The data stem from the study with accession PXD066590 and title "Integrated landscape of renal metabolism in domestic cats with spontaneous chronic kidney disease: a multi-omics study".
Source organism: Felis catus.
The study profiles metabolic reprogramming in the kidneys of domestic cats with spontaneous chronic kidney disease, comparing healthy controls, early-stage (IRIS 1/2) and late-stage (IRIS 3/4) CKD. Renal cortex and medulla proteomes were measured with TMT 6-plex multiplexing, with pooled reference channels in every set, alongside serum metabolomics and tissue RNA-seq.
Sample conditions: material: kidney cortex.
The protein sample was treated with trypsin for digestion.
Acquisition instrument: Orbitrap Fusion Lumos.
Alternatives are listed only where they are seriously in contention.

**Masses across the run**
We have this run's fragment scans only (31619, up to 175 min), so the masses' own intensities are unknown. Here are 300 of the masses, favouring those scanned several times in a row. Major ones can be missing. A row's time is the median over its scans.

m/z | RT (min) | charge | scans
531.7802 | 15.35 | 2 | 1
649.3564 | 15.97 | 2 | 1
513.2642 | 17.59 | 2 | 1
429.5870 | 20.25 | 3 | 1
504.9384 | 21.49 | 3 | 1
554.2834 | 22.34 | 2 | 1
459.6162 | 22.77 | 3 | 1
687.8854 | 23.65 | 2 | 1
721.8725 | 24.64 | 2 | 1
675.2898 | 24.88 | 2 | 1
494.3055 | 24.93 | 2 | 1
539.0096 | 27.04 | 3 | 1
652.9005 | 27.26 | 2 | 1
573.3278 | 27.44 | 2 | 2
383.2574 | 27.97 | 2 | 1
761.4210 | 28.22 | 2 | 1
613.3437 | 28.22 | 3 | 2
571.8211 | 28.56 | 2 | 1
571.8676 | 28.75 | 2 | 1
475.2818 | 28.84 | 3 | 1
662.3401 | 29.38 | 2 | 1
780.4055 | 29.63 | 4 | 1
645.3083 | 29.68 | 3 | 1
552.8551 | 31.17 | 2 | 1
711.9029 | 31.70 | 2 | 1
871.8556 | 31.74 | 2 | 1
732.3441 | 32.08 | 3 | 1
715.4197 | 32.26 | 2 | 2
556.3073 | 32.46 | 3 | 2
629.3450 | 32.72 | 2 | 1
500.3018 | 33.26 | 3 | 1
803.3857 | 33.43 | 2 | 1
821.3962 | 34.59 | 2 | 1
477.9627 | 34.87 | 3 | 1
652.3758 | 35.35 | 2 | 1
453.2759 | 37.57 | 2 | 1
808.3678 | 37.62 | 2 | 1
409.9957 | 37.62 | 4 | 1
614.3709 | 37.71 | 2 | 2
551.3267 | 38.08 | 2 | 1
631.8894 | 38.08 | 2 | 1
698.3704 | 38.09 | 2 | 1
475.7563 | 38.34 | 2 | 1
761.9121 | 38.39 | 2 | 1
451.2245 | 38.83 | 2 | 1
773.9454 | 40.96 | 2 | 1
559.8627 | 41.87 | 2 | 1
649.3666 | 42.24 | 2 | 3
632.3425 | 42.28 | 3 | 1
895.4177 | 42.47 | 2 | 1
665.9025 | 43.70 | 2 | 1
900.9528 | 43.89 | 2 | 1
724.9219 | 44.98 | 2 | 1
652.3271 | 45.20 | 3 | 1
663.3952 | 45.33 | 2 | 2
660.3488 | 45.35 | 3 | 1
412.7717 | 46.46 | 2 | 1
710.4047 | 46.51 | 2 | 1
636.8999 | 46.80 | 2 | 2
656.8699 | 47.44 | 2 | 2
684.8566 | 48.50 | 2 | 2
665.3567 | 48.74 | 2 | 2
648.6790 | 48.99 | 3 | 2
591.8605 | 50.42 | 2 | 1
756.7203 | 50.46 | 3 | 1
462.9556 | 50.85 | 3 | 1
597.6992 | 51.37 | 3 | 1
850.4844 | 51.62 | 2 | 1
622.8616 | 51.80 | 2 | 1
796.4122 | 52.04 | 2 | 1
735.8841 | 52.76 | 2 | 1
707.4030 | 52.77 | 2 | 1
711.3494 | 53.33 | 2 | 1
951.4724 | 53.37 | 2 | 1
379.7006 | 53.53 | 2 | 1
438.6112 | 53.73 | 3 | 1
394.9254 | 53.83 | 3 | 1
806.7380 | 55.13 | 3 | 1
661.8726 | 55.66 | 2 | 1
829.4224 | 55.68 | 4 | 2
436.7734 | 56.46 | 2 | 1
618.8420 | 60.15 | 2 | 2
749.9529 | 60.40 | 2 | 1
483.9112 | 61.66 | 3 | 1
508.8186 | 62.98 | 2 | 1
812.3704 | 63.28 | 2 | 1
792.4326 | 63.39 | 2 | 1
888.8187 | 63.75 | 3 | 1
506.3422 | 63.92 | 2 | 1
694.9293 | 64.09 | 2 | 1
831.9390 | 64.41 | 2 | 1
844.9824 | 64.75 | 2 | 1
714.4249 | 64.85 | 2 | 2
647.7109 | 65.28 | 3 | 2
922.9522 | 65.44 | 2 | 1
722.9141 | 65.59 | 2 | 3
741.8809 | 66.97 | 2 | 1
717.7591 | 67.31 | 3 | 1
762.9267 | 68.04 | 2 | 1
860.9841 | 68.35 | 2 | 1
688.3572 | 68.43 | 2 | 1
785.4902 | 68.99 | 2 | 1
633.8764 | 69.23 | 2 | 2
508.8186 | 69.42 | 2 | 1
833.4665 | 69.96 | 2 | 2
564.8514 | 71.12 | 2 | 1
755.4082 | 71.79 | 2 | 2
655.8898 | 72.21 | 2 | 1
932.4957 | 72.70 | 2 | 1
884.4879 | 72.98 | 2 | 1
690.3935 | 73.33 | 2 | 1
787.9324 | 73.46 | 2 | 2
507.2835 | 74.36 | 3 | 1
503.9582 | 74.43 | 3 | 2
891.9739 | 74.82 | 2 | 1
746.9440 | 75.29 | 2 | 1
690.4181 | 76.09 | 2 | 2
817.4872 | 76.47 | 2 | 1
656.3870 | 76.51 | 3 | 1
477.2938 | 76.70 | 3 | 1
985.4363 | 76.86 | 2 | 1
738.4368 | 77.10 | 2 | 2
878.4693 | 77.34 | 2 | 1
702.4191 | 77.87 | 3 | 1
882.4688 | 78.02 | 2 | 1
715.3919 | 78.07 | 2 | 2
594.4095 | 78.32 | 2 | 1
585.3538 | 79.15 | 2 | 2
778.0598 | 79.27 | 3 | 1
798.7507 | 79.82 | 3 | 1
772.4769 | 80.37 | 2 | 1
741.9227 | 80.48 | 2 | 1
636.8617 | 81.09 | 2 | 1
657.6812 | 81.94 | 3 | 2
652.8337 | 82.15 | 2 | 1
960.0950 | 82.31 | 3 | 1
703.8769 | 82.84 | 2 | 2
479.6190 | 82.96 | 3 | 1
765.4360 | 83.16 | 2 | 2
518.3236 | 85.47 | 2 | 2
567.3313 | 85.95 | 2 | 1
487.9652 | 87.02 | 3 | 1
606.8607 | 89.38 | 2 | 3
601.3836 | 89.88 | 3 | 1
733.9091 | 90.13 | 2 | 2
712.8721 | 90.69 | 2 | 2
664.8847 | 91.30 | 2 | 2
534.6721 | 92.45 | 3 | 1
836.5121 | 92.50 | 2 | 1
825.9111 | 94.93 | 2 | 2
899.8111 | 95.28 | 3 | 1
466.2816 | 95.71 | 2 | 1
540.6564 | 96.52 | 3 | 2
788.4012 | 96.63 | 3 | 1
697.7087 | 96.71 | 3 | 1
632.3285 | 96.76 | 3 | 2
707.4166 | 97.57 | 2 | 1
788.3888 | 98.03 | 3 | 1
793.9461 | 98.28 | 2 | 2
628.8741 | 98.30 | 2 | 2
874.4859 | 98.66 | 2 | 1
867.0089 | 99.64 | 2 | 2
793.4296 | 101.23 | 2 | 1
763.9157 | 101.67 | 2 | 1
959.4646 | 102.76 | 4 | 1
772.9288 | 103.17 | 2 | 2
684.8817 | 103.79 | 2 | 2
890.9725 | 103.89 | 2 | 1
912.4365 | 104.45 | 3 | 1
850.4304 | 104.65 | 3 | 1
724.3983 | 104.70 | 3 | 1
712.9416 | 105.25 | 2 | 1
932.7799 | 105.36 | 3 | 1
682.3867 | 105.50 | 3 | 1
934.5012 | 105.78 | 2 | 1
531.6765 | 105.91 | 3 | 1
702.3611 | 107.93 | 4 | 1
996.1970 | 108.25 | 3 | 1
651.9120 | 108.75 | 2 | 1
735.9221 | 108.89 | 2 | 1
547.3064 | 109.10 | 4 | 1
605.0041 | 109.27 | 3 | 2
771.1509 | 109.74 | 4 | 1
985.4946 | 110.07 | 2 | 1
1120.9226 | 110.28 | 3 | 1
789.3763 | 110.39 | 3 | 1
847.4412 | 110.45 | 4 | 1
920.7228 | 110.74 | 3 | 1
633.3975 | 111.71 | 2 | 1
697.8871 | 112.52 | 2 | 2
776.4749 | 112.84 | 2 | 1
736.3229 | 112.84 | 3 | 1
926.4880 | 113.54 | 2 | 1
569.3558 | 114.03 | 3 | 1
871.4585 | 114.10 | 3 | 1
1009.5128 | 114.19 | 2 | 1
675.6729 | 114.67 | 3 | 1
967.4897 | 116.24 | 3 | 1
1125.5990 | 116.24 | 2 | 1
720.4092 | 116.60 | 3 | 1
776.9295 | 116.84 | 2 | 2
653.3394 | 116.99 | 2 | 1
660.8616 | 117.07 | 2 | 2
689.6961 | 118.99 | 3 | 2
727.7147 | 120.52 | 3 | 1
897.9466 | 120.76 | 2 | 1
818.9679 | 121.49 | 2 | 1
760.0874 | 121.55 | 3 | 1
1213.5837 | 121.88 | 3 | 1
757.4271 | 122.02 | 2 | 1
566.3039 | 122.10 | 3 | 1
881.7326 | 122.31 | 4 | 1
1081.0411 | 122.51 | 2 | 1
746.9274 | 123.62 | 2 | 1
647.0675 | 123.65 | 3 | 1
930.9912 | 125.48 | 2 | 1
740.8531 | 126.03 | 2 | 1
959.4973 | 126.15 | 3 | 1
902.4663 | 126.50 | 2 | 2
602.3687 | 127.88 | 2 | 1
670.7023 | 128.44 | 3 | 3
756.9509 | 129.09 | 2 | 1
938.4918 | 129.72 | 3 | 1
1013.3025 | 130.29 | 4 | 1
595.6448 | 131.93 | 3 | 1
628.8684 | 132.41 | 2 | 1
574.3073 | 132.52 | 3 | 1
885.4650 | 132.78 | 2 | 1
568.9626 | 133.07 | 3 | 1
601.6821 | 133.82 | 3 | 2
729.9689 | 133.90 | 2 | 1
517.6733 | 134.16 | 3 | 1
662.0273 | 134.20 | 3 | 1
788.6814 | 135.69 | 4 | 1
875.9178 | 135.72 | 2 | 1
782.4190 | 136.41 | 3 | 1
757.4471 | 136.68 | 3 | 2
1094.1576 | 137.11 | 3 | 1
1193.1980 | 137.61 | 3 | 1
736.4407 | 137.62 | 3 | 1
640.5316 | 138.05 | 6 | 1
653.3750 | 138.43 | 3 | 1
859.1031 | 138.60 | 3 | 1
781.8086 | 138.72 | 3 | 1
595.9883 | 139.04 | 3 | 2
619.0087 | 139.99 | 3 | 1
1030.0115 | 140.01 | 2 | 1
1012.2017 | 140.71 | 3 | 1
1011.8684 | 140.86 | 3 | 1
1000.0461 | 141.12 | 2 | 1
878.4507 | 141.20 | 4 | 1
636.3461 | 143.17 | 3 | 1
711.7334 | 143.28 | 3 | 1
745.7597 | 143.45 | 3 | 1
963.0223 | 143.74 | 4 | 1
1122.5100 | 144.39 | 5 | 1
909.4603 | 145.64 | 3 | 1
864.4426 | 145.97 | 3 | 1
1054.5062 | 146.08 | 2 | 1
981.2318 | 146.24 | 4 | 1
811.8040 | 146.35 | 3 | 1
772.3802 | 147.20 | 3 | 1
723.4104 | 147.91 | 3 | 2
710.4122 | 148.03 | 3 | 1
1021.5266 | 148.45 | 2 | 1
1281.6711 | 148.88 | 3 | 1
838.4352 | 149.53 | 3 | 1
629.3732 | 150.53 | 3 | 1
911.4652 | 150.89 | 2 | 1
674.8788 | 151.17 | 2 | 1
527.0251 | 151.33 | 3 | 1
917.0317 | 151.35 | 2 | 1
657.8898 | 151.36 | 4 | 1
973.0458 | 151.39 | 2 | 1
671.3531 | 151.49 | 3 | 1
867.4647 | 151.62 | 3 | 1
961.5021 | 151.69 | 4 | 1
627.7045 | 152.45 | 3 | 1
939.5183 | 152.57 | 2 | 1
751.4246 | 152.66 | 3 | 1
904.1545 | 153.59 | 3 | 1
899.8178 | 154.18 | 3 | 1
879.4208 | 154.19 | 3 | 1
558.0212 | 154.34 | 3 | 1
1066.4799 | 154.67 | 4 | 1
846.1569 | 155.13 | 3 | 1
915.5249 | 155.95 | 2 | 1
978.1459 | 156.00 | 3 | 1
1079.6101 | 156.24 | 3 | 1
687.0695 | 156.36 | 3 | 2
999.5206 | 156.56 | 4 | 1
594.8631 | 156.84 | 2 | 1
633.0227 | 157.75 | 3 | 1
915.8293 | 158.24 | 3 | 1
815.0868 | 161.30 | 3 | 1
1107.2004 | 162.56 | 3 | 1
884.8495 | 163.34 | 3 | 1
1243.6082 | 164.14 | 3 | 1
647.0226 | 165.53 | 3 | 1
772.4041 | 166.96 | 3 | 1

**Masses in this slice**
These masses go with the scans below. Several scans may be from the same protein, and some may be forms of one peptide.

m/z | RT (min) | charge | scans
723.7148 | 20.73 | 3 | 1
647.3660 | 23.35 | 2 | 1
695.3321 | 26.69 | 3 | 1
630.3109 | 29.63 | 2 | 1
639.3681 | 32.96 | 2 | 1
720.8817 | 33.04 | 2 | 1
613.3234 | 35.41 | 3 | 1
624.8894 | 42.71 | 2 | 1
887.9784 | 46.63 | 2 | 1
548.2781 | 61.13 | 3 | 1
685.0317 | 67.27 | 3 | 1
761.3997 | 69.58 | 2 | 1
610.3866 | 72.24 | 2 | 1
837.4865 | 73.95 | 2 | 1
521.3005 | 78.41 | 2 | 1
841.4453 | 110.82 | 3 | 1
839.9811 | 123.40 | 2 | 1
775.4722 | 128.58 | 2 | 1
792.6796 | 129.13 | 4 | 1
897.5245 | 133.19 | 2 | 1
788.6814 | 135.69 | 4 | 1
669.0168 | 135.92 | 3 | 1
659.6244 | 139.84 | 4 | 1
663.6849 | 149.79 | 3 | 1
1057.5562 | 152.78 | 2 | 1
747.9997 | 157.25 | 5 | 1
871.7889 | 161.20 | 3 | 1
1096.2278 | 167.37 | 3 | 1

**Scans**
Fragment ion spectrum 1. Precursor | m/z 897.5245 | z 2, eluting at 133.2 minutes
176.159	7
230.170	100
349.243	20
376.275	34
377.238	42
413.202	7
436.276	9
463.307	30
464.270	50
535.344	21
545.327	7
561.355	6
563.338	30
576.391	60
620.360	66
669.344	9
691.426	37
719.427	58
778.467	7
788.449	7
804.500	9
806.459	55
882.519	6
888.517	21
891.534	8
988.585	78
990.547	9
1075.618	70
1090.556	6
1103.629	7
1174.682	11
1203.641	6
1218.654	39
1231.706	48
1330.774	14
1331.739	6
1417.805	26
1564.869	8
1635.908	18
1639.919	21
Assignment: [TMT6plex]-FSVGVSPSLDLSK[TMT6plex] 99%
Source protein: Calponin-homology (CH) domain-containing protein (FLNA, A0ABI7VSR4)
Peaks accounted for: {"y1": 376.275, "y2": 463.307, "y3": 576.391, "y5": 804.500, "y6": 891.534, "y7": 988.585, "y8": 1075.618, "y9": 1174.682, "y10": 1231.706, "y11": 1330.774, "y12": 1417.805, "b1": 377.238, "b2": 464.270, "b3": 563.338, "b4": 620.360, "b5": 719.427, "b6": 806.459, "b8": 990.547, "b9": 1103.629, "b10": 1218.654, "b11": 1331.739, "b3-18": 545.327, "b6-18": 788.449, "a1": 349.243, "a2": 436.276, "a3": 535.344, "a6": 778.467, "precursor-18^2+": 888.517, "int(PSLD)": 413.202, "intact tag": 230.170}

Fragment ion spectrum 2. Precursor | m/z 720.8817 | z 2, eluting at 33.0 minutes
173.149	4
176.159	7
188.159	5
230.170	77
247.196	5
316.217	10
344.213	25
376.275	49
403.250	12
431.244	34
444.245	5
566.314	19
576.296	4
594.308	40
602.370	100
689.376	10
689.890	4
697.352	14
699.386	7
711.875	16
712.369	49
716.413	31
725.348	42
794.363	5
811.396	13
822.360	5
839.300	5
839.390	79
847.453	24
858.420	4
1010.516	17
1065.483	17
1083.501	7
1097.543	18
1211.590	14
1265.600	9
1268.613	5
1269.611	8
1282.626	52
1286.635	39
Assignment: [TMT6plex]-NSYMNPEK[TMT6plex] 99%
Source protein: Neprilysin (MME, A0ABI7WS94)
Peaks accounted for: {"y1": 376.275, "y3": 602.370, "y4": 716.413, "y5": 847.453, "y6": 1010.516, "y7": 1097.543, "b1": 344.213, "b2": 431.244, "b3": 594.308, "b4": 725.348, "b5": 839.390, "b7": 1065.483, "y4-17": 699.386, "b3-18": 576.296, "b5-17": 822.360, "a1": 316.217, "a2": 403.250, "a3": 566.314, "a4": 697.352, "a5": 811.396, "precursor-18^2+": 711.875, "precursor-17^2+": 712.369, "intact tag": 230.170}

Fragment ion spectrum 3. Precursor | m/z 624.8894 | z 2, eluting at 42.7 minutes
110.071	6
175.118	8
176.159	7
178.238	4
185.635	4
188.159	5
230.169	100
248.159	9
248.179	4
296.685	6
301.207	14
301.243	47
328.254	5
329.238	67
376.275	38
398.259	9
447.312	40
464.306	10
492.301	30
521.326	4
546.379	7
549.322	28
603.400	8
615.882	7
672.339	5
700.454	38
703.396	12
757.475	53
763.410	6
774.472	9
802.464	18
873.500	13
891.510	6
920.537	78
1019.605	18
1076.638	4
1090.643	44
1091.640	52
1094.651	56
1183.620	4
Assignment: [TMT6plex]-VYGPGVAK[TMT6plex] 99%
Source protein: Calponin-homology (CH) domain-containing protein (FLNA, A0ABI7VSR4)
Peaks accounted for: {"y1": 376.275, "y2": 447.312, "y3": 546.379, "y4": 603.400, "y5": 700.454, "y6": 757.475, "y7": 920.537, "b1": 329.238, "b2": 492.301, "b3": 549.322, "b5": 703.396, "b6": 802.464, "b7": 873.500, "a1": 301.243, "a2": 464.306, "a3": 521.326, "a6": 774.472, "precursor-18^2+": 615.882, "intact tag": 230.169}

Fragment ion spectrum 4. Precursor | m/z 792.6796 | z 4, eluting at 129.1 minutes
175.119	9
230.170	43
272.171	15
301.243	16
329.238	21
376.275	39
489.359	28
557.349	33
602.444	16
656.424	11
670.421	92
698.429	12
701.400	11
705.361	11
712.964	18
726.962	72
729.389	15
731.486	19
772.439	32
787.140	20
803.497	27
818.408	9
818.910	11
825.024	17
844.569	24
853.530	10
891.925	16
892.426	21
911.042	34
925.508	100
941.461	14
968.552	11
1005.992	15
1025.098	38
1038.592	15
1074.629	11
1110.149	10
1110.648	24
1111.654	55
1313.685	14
Assignment: [TMT6plex]-VHAVQC[Carbamidomethyl]DVRDPEM[Oxidation]VQNTVLELIK[TMT6plex] 90%
Source protein: 2,4-dienoyl-CoA reductase 1 (NADK, A0ABI7YMC4)
Peaks accounted for: {"y1": 376.275, "y2": 489.359, "y3": 602.444, "y4": 731.486, "y5": 844.569, "b1": 329.238, "b10^2+": 705.361, "b12^2+": 818.408, "b13^2+": 891.925, "b14^2+": 941.461, "a1": 301.243, "intact tag": 230.170, "b12^2+ M+1": 818.910, "b13^2+ M+1": 892.426}
Probably co-isolated: [TMT6plex]-VLDSGAPIK[TMT6plex]IPVGPETLGR (3+, m/z 793.15): y1 175.119, b3 557.349, b5 701.400, y7 729.389, b6 772.439, y9 925.508, y10 1038.592

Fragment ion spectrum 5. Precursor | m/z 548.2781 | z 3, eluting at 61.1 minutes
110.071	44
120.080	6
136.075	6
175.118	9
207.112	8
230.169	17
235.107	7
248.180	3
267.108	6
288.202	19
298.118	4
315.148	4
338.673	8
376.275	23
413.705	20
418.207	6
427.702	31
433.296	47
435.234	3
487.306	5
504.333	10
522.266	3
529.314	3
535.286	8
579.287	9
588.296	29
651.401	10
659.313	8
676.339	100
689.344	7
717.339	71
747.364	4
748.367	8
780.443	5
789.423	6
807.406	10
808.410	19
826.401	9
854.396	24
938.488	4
Assignment: [TMT6plex]-WGDEHIPGSPYR 99%
Source protein: Calponin-homology (CH) domain-containing protein (FLNA, A0ABI7VSR4)
Peaks accounted for: {"y1": 175.118, "y3": 435.234, "y4": 522.266, "y5": 579.287, "y6": 676.339, "y6^2+": 338.673, "y7": 789.423, "b3": 588.296, "b4": 717.339, "b5": 854.396, "b5^2+": 427.702, "y3-17": 418.207, "y6-17": 659.313, "a4": 689.344, "a5": 826.401, "int(EH)": 267.108, "immonium H": 110.071, "immonium Y": 136.075, "intact tag": 230.169}

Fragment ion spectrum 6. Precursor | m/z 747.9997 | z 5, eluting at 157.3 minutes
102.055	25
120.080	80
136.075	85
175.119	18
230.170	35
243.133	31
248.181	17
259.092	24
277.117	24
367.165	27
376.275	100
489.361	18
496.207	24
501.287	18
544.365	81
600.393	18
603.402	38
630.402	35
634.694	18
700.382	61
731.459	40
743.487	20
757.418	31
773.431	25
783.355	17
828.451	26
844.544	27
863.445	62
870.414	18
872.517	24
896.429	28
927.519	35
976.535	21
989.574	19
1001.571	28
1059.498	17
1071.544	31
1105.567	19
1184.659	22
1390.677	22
Assignment: [TMT6plex]-LNNEYLELNYK[TMT6plex]EDEYFENIIQNLK[TMT6plex] 90%
Source protein: Neprilysin (MME, A0ABI7WS94)
Peaks accounted for: {"y1": 376.275, "y2": 489.361, "y3": 603.402, "y4": 731.459, "y5": 844.544, "b4": 700.382, "b5": 863.445, "b6": 976.535, "b7": 1105.567, "int(LE)": 243.133, "int(FE)": 277.117, "immonium E": 102.055, "immonium F": 120.080, "immonium Y": 136.075, "intact tag": 230.170}

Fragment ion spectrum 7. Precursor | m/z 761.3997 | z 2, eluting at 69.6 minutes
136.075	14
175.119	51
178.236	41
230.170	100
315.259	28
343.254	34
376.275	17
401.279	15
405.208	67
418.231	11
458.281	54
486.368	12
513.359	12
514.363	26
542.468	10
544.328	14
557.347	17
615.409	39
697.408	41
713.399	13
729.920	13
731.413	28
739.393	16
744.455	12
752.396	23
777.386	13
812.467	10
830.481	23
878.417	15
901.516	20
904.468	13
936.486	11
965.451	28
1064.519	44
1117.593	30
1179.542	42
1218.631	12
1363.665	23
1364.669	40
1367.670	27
Assignment: [TMT6plex]-LDVSSVATDTER 99%
Source protein: LPS responsive beige-like anchor protein (LRBA, A0ABI7YHW0)
Peaks accounted for: {"y1": 175.119, "y3": 405.208, "y8": 878.417, "y9": 965.451, "y10": 1064.519, "y11": 1179.542, "b1": 343.254, "b2": 458.281, "b3": 557.347, "b5": 731.413, "b6": 830.481, "b7": 901.516, "b9": 1117.593, "b10": 1218.631, "b5-18": 713.399, "b6-18": 812.467, "a1": 315.259, "precursor-18^2+": 752.396, "intact tag": 230.170}

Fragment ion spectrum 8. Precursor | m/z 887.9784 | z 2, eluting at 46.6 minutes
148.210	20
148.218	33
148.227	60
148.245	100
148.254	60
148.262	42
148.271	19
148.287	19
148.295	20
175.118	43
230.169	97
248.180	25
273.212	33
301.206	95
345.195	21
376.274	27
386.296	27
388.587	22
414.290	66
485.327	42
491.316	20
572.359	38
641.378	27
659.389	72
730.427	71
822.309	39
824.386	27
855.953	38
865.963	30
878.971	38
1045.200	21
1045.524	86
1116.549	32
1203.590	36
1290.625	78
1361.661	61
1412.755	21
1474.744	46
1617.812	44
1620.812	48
Assignment: [TMT6plex]-ALASSAPNLQTETSR 99%
Source protein: Prominin 2 (PROM2, A0ABI7XZV1)
Peaks accounted for: {"y1": 175.118, "y9": 1045.524, "y11": 1203.590, "y12": 1290.625, "y13": 1361.661, "y14": 1474.744, "b1": 301.206, "b2": 414.290, "b3": 485.327, "b4": 572.359, "b5": 659.389, "b6": 730.427, "b12": 1412.755, "b5-18": 641.378, "a1": 273.212, "a2": 386.296, "precursor-18^2+": 878.971, "intact tag": 230.169}

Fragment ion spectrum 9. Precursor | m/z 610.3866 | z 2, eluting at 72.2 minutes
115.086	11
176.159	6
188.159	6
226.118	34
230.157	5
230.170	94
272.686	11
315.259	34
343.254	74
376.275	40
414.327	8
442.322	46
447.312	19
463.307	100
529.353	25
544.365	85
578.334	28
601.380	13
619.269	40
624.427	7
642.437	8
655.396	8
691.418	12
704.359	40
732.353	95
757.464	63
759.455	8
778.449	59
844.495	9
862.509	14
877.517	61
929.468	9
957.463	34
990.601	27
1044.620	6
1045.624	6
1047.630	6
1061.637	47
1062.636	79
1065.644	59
Assignment: [TMT6plex]-LVSIDSK[TMT6plex] 99%
Source protein: Calponin-homology (CH) domain-containing protein (FLNA, A0ABI7VSR4)
Peaks accounted for: {"y1": 376.275, "y2": 463.307, "y3": 578.334, "y4": 691.418, "y5": 778.449, "y6": 877.517, "b1": 343.254, "b2": 442.322, "b3": 529.353, "b4": 642.437, "b5": 757.464, "b6": 844.495, "b4-18": 624.427, "a1": 315.259, "a2": 414.327, "precursor-18^2+": 601.380, "intact tag": 230.170}

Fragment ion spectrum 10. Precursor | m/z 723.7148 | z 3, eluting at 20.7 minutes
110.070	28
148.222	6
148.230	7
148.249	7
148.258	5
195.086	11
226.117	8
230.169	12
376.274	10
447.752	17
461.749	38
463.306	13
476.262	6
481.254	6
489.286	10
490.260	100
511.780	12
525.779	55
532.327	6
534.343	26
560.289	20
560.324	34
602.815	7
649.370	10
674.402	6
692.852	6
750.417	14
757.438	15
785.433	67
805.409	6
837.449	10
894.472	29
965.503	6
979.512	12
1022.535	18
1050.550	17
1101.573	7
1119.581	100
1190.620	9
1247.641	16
Assignment: [TMT6plex]-TASAPQHGAPGAGSTDASK[TMT6plex] 99%
Source protein: Calponin-homology (CH) domain-containing protein (FLNA, A0ABI7VSR4)
Peaks accounted for: {"y1": 376.274, "y2": 463.306, "y3": 534.343, "y4": 649.370, "y5": 750.417, "y6": 837.449, "y7": 894.472, "y8": 965.503, "y9": 1022.535, "y10": 1119.581, "y10^2+": 560.289, "y11": 1190.620, "y12": 1247.641, "y13^2+": 692.852, "y15^2+": 805.409, "b3": 489.286, "b4": 560.324, "b6": 785.433, "b7^2+": 461.749, "b8": 979.512, "b8^2+": 490.260, "b9": 1050.550, "b9^2+": 525.779, "b11^2+": 602.815, "y10-18": 1101.573, "b8-18^2+": 481.254, "a4": 532.327, "a6": 757.438, "int(HG)": 195.086, "int(PQ)": 226.117, "immonium H": 110.070, "intact tag": 230.169}

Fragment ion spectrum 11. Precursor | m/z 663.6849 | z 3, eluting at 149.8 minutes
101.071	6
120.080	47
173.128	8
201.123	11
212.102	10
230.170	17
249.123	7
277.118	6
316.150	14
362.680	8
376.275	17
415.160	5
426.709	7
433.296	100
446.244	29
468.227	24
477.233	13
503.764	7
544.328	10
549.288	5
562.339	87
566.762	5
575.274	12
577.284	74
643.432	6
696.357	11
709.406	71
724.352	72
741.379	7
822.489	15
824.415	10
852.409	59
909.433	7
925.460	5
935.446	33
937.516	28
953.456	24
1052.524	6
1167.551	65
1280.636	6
Assignment: [TMT6plex]-TDMFQTVDLFEGK[TMT6plex] 99%
Source protein: Transgelin (TAGLN, A0ABI8ADB1)
Peaks accounted for: {"y1": 376.275, "y2": 433.296, "y3": 562.339, "y4": 709.406, "y5": 822.489, "y6": 937.516, "b2": 446.244, "b3": 577.284, "b4": 724.352, "b5": 852.409, "b6": 953.456, "b7": 1052.524, "b8": 1167.551, "b9": 1280.636, "y3-18": 544.328, "b6-18": 935.446, "a3": 549.288, "a4": 696.357, "a5": 824.415, "a6": 925.460, "int(TV-28)": 173.128, "int(TV)": 201.123, "int(FE-28)": 249.123, "int(FE)": 277.118, "int(TVD)": 316.150, "immonium Q": 101.071, "immonium F": 120.080, "intact tag": 230.170}

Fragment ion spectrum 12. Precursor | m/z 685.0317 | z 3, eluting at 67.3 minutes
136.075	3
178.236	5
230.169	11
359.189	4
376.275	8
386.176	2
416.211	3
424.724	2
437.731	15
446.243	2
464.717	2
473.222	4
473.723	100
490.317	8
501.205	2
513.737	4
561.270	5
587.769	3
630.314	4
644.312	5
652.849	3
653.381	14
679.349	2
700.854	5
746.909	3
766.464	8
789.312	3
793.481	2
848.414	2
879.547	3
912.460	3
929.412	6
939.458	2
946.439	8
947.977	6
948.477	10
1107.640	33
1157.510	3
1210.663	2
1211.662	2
Assignment: [TMT6plex]-SEDRNDPMLLYNK[TMT6plex] 99%
Source protein: Neprilysin (MME, A0ABI7WS94)
Peaks accounted for: {"y1": 376.275, "y2": 490.317, "y3": 653.381, "y4": 766.464, "y5": 879.547, "y7": 1107.640, "y10^2+": 746.909, "b2": 446.243, "b3": 561.270, "b4^2+": 359.189, "b5^2+": 416.211, "b6": 946.439, "b6^2+": 473.723, "b8^2+": 587.769, "b9^2+": 644.312, "b10^2+": 700.854, "b6-17": 929.412, "b6-18^2+": 464.717, "b7-17^2+": 513.737, "b8-17": 1157.510, "precursor-17^3+": 679.349, "int(DRN)": 386.176, "int(DRND)": 501.205, "immonium Y": 136.075, "intact tag": 230.169}

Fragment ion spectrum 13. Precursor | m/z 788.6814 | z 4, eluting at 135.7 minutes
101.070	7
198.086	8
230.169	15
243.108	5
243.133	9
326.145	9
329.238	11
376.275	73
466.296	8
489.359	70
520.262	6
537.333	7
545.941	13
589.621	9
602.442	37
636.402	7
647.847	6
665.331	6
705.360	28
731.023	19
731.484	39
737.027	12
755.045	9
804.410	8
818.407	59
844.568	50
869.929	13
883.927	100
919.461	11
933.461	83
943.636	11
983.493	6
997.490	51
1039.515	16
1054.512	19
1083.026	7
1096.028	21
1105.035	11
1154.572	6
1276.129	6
Relative to scan 4, the neutral mass is about 15.99 Da lighter. The peaks in common include that scan's b1, b10^2+, b12^2+, y1, y2, y3, y4 and y5. Shifted by that mass, divided by the ion's charge: scan 4's b13^2+ to 883.927, b14^2+ to 933.461.
Assignment: [TMT6plex]-VHAVQC[Carbamidomethyl]DVRDPEMVQNTVLELIK[TMT6plex] 99%
Source protein: 2,4-dienoyl-CoA reductase 1 (NADK, A0ABI7YMC4)
Peaks accounted for: {"y1": 376.275, "y2": 489.359, "y3": 602.442, "y4": 731.484, "y5": 844.568, "y6": 943.636, "b1": 329.238, "b2": 466.296, "b3": 537.333, "b4": 636.402, "b7": 1039.515, "b7^2+": 520.262, "b9^2+": 647.847, "b10^2+": 705.360, "b12^2+": 818.407, "b12^3+": 545.941, "b13^2+": 883.927, "b13^3+": 589.621, "b14^2+": 933.461, "b15^2+": 997.490, "b15^3+": 665.331, "b16^2+": 1054.512, "b17^2+": 1105.035, "b17^3+": 737.027, "b18^2+": 1154.572, "b17-18^2+": 1096.028, "int(QN)": 243.108, "int(LE)": 243.133, "immonium Q": 101.070, "intact tag": 230.169}

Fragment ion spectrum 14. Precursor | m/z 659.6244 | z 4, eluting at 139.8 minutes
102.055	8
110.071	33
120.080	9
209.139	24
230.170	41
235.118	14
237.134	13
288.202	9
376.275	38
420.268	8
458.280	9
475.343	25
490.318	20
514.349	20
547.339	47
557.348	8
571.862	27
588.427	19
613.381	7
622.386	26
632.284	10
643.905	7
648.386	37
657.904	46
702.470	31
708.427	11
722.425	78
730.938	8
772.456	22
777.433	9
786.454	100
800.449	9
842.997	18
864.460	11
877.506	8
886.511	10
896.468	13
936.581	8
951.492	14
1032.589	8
Assignment: [TMT6plex]-IDVLK[TMT6plex]DTAEQISSETGNK[TMT6plex] 99%
Source protein: 2,4-dienoyl-CoA reductase 1 (NADK, A0ABI7YMC4)
Peaks accounted for: {"y1": 376.275, "y2": 490.318, "y3": 547.339, "y4": 648.386, "y5": 777.433, "y6": 864.460, "y7": 951.492, "b2": 458.280, "b3": 557.348, "b5^2+": 514.349, "b6^2+": 571.862, "b7^2+": 622.386, "b8^2+": 657.904, "b9^2+": 722.425, "b10^2+": 786.454, "b11^2+": 842.997, "b12^2+": 886.511, "b7-18^2+": 613.381, "b12-18^2+": 877.506, "immonium E": 102.055, "intact tag": 230.170}

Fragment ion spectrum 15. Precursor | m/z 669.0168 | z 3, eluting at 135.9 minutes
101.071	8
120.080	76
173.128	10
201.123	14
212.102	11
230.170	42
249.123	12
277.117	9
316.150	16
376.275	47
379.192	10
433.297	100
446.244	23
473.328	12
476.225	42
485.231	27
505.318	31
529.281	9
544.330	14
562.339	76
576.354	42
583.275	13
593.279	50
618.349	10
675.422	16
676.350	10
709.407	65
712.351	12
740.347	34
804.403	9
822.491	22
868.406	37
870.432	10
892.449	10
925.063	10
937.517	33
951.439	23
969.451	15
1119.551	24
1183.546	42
Relative to scan 11, this peptide measures about 16.00 Da heavier. The peaks in common include that scan's b2, y1, y2, y3, y4, y5 and y6. Moved by the same mass: scan 11's b3 to 593.279, b4 to 740.347, b5 to 868.406, b6 to 969.451, b8 to 1183.546.
Assignment: [TMT6plex]-TDM[Oxidation]FQTVDLFEGK[TMT6plex] 99%
Source protein: Transgelin (TAGLN, A0ABI8ADB1)
Peaks accounted for: {"y1": 376.275, "y2": 433.297, "y3": 562.339, "y4": 709.407, "y5": 822.491, "y6": 937.517, "b2": 446.244, "b3": 593.279, "b4": 740.347, "b5": 868.406, "b6": 969.451, "b8": 1183.546, "y3-18": 544.330, "b3-64": 529.281, "b4-64": 676.350, "b5-64": 804.403, "b6-18": 951.439, "b8-64": 1119.551, "a4": 712.351, "int(TV-28)": 173.128, "int(TV)": 201.123, "int(FE-28)": 249.123, "int(FE)": 277.117, "int(TVD)": 316.150, "immonium Q": 101.071, "immonium F": 120.080, "intact tag": 230.170}

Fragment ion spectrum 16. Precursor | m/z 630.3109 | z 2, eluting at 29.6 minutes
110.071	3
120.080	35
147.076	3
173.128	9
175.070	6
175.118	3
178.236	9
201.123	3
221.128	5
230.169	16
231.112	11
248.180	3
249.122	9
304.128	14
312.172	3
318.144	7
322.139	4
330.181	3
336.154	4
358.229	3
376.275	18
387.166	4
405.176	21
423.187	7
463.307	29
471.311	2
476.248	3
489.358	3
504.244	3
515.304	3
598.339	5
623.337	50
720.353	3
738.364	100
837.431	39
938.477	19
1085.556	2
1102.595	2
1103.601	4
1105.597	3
Assignment: SSFTVDC[Carbamidomethyl]SK[TMT6plex] 99%
Source protein: Calponin-homology (CH) domain-containing protein (FLNA, A0ABI7VSR4)
Peaks accounted for: {"y1": 376.275, "y2": 463.307, "y3": 623.337, "y4": 738.364, "y5": 837.431, "y6": 938.477, "y7": 1085.556, "b2": 175.070, "b3": 322.139, "b4": 423.187, "y4-18": 720.353, "b3-18": 304.128, "b4-18": 405.176, "b5-18": 504.244, "a2": 147.076, "int(TV-28)": 173.128, "int(TV)": 201.123, "int(FT-28)": 221.128, "int(FT-18)": 231.112, "int(FT)": 249.122, "int(SFT-18)": 318.144, "int(SFT)": 336.154, "immonium F": 120.080, "intact tag": 230.169}

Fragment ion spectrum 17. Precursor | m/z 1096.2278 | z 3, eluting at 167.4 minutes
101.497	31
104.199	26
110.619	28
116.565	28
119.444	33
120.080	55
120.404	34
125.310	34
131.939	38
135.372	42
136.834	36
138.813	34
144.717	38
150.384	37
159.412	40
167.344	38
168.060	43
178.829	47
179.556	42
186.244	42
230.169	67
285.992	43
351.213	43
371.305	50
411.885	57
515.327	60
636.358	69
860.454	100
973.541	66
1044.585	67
Assignment: [TMT6plex]-LGTTEELANLAAFLC[Carbamidomethyl]SDYASWIN[Deamidated]GAVIR picked at isotope +1 60%; alternatively something else 40%
Source protein: 2,4-dienoyl-CoA reductase 1 (NADK, A0ABI7YMC4), if the peptide is right
Peaks accounted for: {"y5": 515.327, "b6": 860.454, "b7": 973.541, "b8": 1044.585, "immonium F": 120.080, "intact tag": 230.169}

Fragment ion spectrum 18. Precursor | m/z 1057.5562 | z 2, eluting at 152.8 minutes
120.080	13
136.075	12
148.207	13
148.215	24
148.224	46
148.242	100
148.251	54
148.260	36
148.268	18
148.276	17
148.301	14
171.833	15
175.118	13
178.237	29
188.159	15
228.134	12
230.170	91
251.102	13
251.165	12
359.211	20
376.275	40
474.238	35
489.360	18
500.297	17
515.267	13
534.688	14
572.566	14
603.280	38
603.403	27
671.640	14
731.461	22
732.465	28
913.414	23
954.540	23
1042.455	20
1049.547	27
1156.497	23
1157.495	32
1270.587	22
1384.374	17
Against scan 6, this peptide measures about 1621.86 Da lighter. The peaks in common include that scan's y1, y2, y3 and y4.
Assignment: [TMT6plex]-EDEYFEN[Deamidated]IIQNLK[TMT6plex] 85%; alternatively something else 15%
Source protein: Neprilysin (MME, A0ABI7WS94)
Peaks accounted for: {"y1": 376.275, "y2": 489.360, "y3": 603.403, "y4": 731.461, "b1": 359.211, "b2": 474.238, "b3": 603.280, "b5": 913.414, "b6": 1042.455, "b7": 1157.495, "immonium F": 120.080, "immonium Y": 136.075, "intact tag": 230.170}

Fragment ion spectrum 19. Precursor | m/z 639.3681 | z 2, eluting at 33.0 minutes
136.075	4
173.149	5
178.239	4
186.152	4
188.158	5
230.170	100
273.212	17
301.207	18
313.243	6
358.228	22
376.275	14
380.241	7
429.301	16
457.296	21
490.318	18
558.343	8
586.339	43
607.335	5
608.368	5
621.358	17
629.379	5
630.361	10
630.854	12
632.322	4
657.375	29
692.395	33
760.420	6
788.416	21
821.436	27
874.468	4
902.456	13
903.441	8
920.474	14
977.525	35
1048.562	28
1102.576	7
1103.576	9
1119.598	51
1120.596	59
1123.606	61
Assignment: [TMT6plex]-AGVEAMNK[TMT6plex] 99%
Source protein: 2,4-dienoyl-CoA reductase 1 (NADK, A0ABI7YMC4)
Peaks accounted for: {"y1": 376.275, "y2": 490.318, "y3": 621.358, "y4": 692.395, "y5": 821.436, "y7": 977.525, "b1": 301.207, "b2": 358.228, "b3": 457.296, "b4": 586.339, "b5": 657.375, "b6": 788.416, "b7": 902.456, "a1": 273.212, "a3": 429.301, "a4": 558.343, "a5": 629.379, "a6": 760.420, "a7": 874.468, "precursor-18^2+": 630.361, "precursor-17^2+": 630.854, "intact tag": 230.170}

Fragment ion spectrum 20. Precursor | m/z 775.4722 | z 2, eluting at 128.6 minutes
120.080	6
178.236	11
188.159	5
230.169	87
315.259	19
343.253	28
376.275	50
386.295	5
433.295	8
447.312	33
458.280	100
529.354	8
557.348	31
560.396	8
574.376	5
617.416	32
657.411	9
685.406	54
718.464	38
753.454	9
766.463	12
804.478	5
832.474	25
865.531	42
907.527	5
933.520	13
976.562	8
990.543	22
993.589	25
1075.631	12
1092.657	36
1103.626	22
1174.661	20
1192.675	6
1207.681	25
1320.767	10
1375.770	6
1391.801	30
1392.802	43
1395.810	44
Assignment: [TMT6plex]-LDVQFTGLAK[TMT6plex] 99%
Source protein: Calponin-homology (CH) domain-containing protein (FLNA, A0ABI7VSR4)
Peaks accounted for: {"y1": 376.275, "y2": 447.312, "y3": 560.396, "y4": 617.416, "y5": 718.464, "y6": 865.531, "y7": 993.589, "y8": 1092.657, "y9": 1207.681, "b1": 343.253, "b2": 458.280, "b3": 557.348, "b4": 685.406, "b5": 832.474, "b6": 933.520, "b7": 990.543, "b8": 1103.626, "b9": 1174.661, "y7-17": 976.562, "y8-17": 1075.631, "a1": 315.259, "a3": 529.354, "a4": 657.411, "a5": 804.478, "precursor-18^2+": 766.463, "immonium F": 120.080, "intact tag": 230.169}

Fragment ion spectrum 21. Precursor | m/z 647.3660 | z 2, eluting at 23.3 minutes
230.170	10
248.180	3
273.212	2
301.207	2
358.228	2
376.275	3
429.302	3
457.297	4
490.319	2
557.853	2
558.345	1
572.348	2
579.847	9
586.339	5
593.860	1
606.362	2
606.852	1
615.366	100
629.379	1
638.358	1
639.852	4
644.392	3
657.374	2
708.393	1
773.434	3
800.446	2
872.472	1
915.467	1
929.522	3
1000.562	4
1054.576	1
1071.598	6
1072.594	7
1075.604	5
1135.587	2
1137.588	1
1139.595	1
Relative to scan 19, the neutral mass is about 16.00 Da heavier. The peaks in common include that scan's b1, b2, b3, b4, b5, y1 and y2. Moved by the same mass: that scan's y4 to 708.393.
Assignment: [TMT6plex]-AGVEAM[Oxidation]NK[TMT6plex] 90%
Source protein: 2,4-dienoyl-CoA reductase 1 (NADK, A0ABI7YMC4)
Peaks accounted for: {"y1": 376.275, "y2": 490.319, "y4": 708.393, "b1": 301.207, "b2": 358.228, "b3": 457.297, "b4": 586.339, "b5": 657.374, "y4-64": 644.392, "y5-64": 773.434, "y7-64": 929.522, "a1": 273.212, "a3": 429.302, "a4": 558.345, "a5": 629.379, "precursor-64^2+": 615.366, "precursor-18^2+": 638.358, "intact tag": 230.170}

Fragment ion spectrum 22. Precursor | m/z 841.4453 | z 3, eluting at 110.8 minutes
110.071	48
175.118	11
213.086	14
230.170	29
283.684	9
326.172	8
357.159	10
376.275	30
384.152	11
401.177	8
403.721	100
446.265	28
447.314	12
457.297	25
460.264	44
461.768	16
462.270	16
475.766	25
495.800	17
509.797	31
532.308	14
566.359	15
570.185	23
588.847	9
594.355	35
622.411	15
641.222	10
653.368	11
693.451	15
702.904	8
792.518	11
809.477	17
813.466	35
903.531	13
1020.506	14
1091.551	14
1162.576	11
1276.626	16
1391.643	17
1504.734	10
Assignment: [TMT6plex]-VAGHPDIVIN[Deamidated]NAAGNFISPTER 98%
Source protein: 2,4-dienoyl-CoA reductase 1 (NADK, A0ABI7YMC4)
Peaks accounted for: {"y1": 175.118, "y9": 1020.506, "y10": 1091.551, "y11": 1162.576, "y12": 1276.626, "y13": 1391.643, "y14": 1504.734, "b3": 457.297, "b4": 594.355, "b6^2+": 403.721, "b7^2+": 460.264, "b8^2+": 509.797, "a4": 566.359, "int(PD)": 213.086, "int(PDI)": 326.172, "immonium H": 110.071, "intact tag": 230.170}

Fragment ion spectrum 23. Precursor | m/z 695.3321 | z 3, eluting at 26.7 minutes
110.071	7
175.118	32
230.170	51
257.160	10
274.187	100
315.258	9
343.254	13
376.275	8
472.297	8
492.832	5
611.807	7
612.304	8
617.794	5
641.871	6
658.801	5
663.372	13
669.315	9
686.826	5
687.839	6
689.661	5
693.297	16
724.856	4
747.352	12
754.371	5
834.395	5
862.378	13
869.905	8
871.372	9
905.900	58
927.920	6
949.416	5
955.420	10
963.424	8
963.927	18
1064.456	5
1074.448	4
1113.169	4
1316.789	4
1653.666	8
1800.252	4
Assignment: [TMT6plex]-IEC[Carbamidomethyl]DDK[TMT6plex]GDGSC[Carbamidomethyl]DVR 99%
Source protein: Calponin-homology (CH) domain-containing protein (FLNA, A0ABI7VSR4)
Peaks accounted for: {"y1": 175.118, "y2": 274.187, "y6": 693.297, "y9^2+": 611.807, "y10^2+": 669.315, "y13^2+": 871.372, "b1": 343.254, "b2": 472.297, "b4": 747.352, "b5": 862.378, "b9^2+": 724.856, "b12^2+": 905.900, "y2-17": 257.160, "b8-17^2+": 687.839, "a1": 315.258, "precursor-17^3+": 689.661, "intact tag": 230.170, "y9^2+ M+1": 612.304}

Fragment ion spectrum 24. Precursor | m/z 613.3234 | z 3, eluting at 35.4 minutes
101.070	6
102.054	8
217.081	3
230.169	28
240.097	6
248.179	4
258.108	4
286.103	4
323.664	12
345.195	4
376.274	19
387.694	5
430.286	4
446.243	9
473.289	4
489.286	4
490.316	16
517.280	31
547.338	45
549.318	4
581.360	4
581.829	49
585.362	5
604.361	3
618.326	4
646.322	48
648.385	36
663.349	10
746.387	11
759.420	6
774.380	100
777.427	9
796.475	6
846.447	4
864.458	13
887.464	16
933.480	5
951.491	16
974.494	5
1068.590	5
Relative to scan 14, the neutral mass is about 797.52 Da lighter. The peaks in common include scan 14's y1, y2, y3, y4, y5, y6 and y7.
Assignment: [TMT6plex]-DTAEQISSETGNK[TMT6plex] 99%
Source protein: 2,4-dienoyl-CoA reductase 1 (NADK, A0ABI7YMC4)
Peaks accounted for: {"y1": 376.274, "y2": 490.316, "y3": 547.338, "y4": 648.385, "y5": 777.427, "y6": 864.458, "y7": 951.491, "b1": 345.195, "b2": 446.243, "b3": 517.280, "b4": 646.322, "b5": 774.380, "b6": 887.464, "b7": 974.494, "y2-17": 473.289, "y5-18": 759.420, "y6-18": 846.447, "y7-18": 933.480, "a3": 489.286, "a4": 618.326, "a5": 746.387, "int(SE)": 217.081, "int(EQ-18)": 240.097, "int(EQ)": 258.108, "immonium Q": 101.070, "immonium E": 102.054, "intact tag": 230.169}

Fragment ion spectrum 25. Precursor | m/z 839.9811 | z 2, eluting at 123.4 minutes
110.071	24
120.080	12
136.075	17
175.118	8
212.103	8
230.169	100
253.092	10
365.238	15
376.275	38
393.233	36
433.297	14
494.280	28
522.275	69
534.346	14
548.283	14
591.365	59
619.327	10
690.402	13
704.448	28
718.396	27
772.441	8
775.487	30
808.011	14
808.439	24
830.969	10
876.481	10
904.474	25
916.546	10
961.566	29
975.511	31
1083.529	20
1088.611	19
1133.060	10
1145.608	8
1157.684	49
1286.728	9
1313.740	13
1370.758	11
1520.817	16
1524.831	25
Assignment: [TMT6plex]-YEPVWAIGTGK[TMT6plex] 99%
Source protein: Triosephosphate isomerase (USP5, A0ABI7XRR2)
Peaks accounted for: {"y1": 376.275, "y2": 433.297, "y3": 534.346, "y4": 591.365, "y5": 704.448, "y6": 775.487, "y7": 961.566, "y9": 1157.684, "y10": 1286.728, "b1": 393.233, "b2": 522.275, "b3": 619.327, "b4": 718.396, "b5": 904.474, "b6": 975.511, "b8": 1145.608, "a1": 365.238, "a2": 494.280, "a4": 690.402, "a5": 876.481, "precursor-18^2+": 830.969, "immonium Y": 136.075, "intact tag": 230.169}

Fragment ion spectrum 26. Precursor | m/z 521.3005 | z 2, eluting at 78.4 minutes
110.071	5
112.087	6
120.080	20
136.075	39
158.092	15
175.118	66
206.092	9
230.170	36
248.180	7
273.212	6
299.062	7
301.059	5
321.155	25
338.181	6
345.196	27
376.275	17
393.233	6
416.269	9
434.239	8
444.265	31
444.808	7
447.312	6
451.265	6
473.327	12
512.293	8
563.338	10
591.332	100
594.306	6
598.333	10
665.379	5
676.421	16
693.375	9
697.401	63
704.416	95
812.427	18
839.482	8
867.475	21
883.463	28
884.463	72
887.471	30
Assignment: no confident match

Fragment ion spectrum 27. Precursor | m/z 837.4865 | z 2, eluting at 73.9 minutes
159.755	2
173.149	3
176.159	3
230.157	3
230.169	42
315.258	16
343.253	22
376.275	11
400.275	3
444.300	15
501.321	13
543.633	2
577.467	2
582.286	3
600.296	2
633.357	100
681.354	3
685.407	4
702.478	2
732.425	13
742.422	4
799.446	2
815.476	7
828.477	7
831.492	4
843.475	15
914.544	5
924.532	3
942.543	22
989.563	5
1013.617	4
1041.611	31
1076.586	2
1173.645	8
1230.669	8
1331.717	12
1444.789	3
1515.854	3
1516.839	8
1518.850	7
Assignment: [TMT6plex]-ITGPSGTVVPC[Carbamidomethyl]K[TMT6plex] 99%
Source protein: Calponin-homology (CH) domain-containing protein (FLNA, A0ABI7VSR4)
Peaks accounted for: {"y1": 376.275, "y3": 633.357, "y4": 732.425, "y5": 831.492, "y7": 989.563, "y8": 1076.586, "y9": 1173.645, "y10": 1230.669, "y11": 1331.717, "b1": 343.253, "b2": 444.300, "b3": 501.321, "b5": 685.407, "b6": 742.422, "b7": 843.475, "b8": 942.543, "b9": 1041.611, "b8-18": 924.532, "a1": 315.258, "a7": 815.476, "a8": 914.544, "a9": 1013.617, "precursor-18^2+": 828.477, "intact tag": 230.169}

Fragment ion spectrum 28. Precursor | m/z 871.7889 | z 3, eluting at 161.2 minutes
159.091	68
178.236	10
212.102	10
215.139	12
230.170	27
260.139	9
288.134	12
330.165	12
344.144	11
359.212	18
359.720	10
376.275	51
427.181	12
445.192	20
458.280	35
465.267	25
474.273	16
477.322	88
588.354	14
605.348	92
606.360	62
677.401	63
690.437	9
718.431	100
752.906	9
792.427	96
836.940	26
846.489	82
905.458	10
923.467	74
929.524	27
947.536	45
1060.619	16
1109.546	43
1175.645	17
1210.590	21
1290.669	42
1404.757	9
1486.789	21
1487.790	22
Assignment: [TMT6plex]-EVFIQTLDDLTWMDAETK[TMT6plex] 99%
Source protein: Neprilysin (MME, A0ABI7WS94)
Peaks accounted for: {"y1": 376.275, "y2": 477.322, "y3": 606.360, "y4": 677.401, "y5": 792.427, "y6": 923.467, "y7": 1109.546, "y8": 1210.590, "b1": 359.212, "b2": 458.280, "b3": 605.348, "b4": 718.431, "b5": 846.489, "b6": 947.536, "b7": 1060.619, "b8": 1175.645, "b9": 1290.669, "y3-18": 588.354, "y6-18": 905.458, "b6-18": 929.524, "b11-18": 1486.789, "b11-17": 1487.790, "a4": 690.437, "int(TL)": 215.139, "int(TW-28)": 260.139, "int(TW)": 288.134, "int(TLD)": 330.165, "int(LDD)": 344.144, "int(TLDD)": 445.192, "immonium W": 159.091, "intact tag": 230.170}

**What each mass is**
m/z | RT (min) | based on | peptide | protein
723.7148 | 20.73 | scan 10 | [TMT6plex]-TASAPQHGAPGAGSTDASK[TMT6plex] | FLNA
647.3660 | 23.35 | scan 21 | [TMT6plex]-AGVEAM[Oxidation]NK[TMT6plex] | NADK
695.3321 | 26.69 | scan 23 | [TMT6plex]-IEC[Carbamidomethyl]DDK[TMT6plex]GDGSC[Carbamidomethyl]DVR | FLNA
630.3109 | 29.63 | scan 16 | SSFTVDC[Carbamidomethyl]SK[TMT6plex] | FLNA
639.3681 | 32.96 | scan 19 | [TMT6plex]-AGVEAMNK[TMT6plex] | NADK
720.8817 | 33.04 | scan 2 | [TMT6plex]-NSYMNPEK[TMT6plex] | MME
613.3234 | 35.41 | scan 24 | [TMT6plex]-DTAEQISSETGNK[TMT6plex] | NADK
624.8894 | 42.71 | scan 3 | [TMT6plex]-VYGPGVAK[TMT6plex] | FLNA
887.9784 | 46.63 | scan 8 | [TMT6plex]-ALASSAPNLQTETSR | PROM2
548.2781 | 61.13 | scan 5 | [TMT6plex]-WGDEHIPGSPYR | FLNA
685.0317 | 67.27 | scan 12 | [TMT6plex]-SEDRNDPMLLYNK[TMT6plex] | MME
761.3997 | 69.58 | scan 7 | [TMT6plex]-LDVSSVATDTER | LRBA
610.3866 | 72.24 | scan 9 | [TMT6plex]-LVSIDSK[TMT6plex] | FLNA
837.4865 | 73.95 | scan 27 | [TMT6plex]-ITGPSGTVVPC[Carbamidomethyl]K[TMT6plex] | FLNA
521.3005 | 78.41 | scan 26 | not assigned | -
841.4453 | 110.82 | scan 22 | [TMT6plex]-VAGHPDIVIN[Deamidated]NAAGNFISPTER | NADK
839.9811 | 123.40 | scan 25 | [TMT6plex]-YEPVWAIGTGK[TMT6plex] | USP5
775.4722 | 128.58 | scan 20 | [TMT6plex]-LDVQFTGLAK[TMT6plex] | FLNA
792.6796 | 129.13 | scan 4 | [TMT6plex]-VHAVQC[Carbamidomethyl]DVRDPEM[Oxidation]VQNTVLELIK[TMT6plex] | NADK
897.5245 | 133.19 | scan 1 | [TMT6plex]-FSVGVSPSLDLSK[TMT6plex] | FLNA
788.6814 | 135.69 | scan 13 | [TMT6plex]-VHAVQC[Carbamidomethyl]DVRDPEMVQNTVLELIK[TMT6plex] | NADK
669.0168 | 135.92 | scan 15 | [TMT6plex]-TDM[Oxidation]FQTVDLFEGK[TMT6plex] | TAGLN
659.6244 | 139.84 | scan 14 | [TMT6plex]-IDVLK[TMT6plex]DTAEQISSETGNK[TMT6plex] | NADK
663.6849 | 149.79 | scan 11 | [TMT6plex]-TDMFQTVDLFEGK[TMT6plex] | TAGLN
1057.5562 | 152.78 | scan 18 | [TMT6plex]-EDEYFEN[Deamidated]IIQNLK[TMT6plex] | MME
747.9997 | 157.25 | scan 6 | [TMT6plex]-LNNEYLELNYK[TMT6plex]EDEYFENIIQNLK[TMT6plex] | MME
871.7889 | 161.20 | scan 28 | [TMT6plex]-EVFIQTLDDLTWMDAETK[TMT6plex] | MME
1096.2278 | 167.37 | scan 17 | [TMT6plex]-LGTTEELANLAAFLC[Carbamidomethyl]SDYASWIN[Deamidated]GAVIR picked at isotope +1 (uncertain) | NADK, if the peptide is right

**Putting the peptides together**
- Scans 1, 3, 5, 9, 10, 16, 20, 23 and 27: 9 peptides of Calponin-homology (CH) domain-containing protein (FLNA, A0ABI7VSR4). These scans cover residues 121-127, 621-634, 774-781, 907-916, 961-973, 1008-1019, 2541-2559, 2576-2584 and 2632-2643 of its 2647 residues.
- Scans 2, 6, 12, 18 and 28: 5 peptides of Neprilysin (MME, A0ABI7WS94). These scans cover residues 289-301, 448-465, 492-515 and 737-744 of its 749 residues.
- Scans 4, 13, 14, 19, 21, 22 and 24: 5 peptides of 2,4-dienoyl-CoA reductase 1 (NADK, A0ABI7YMC4). These scans cover residues 290-352 and 412-419 of its 532 residues. Scan 17 may belong here too.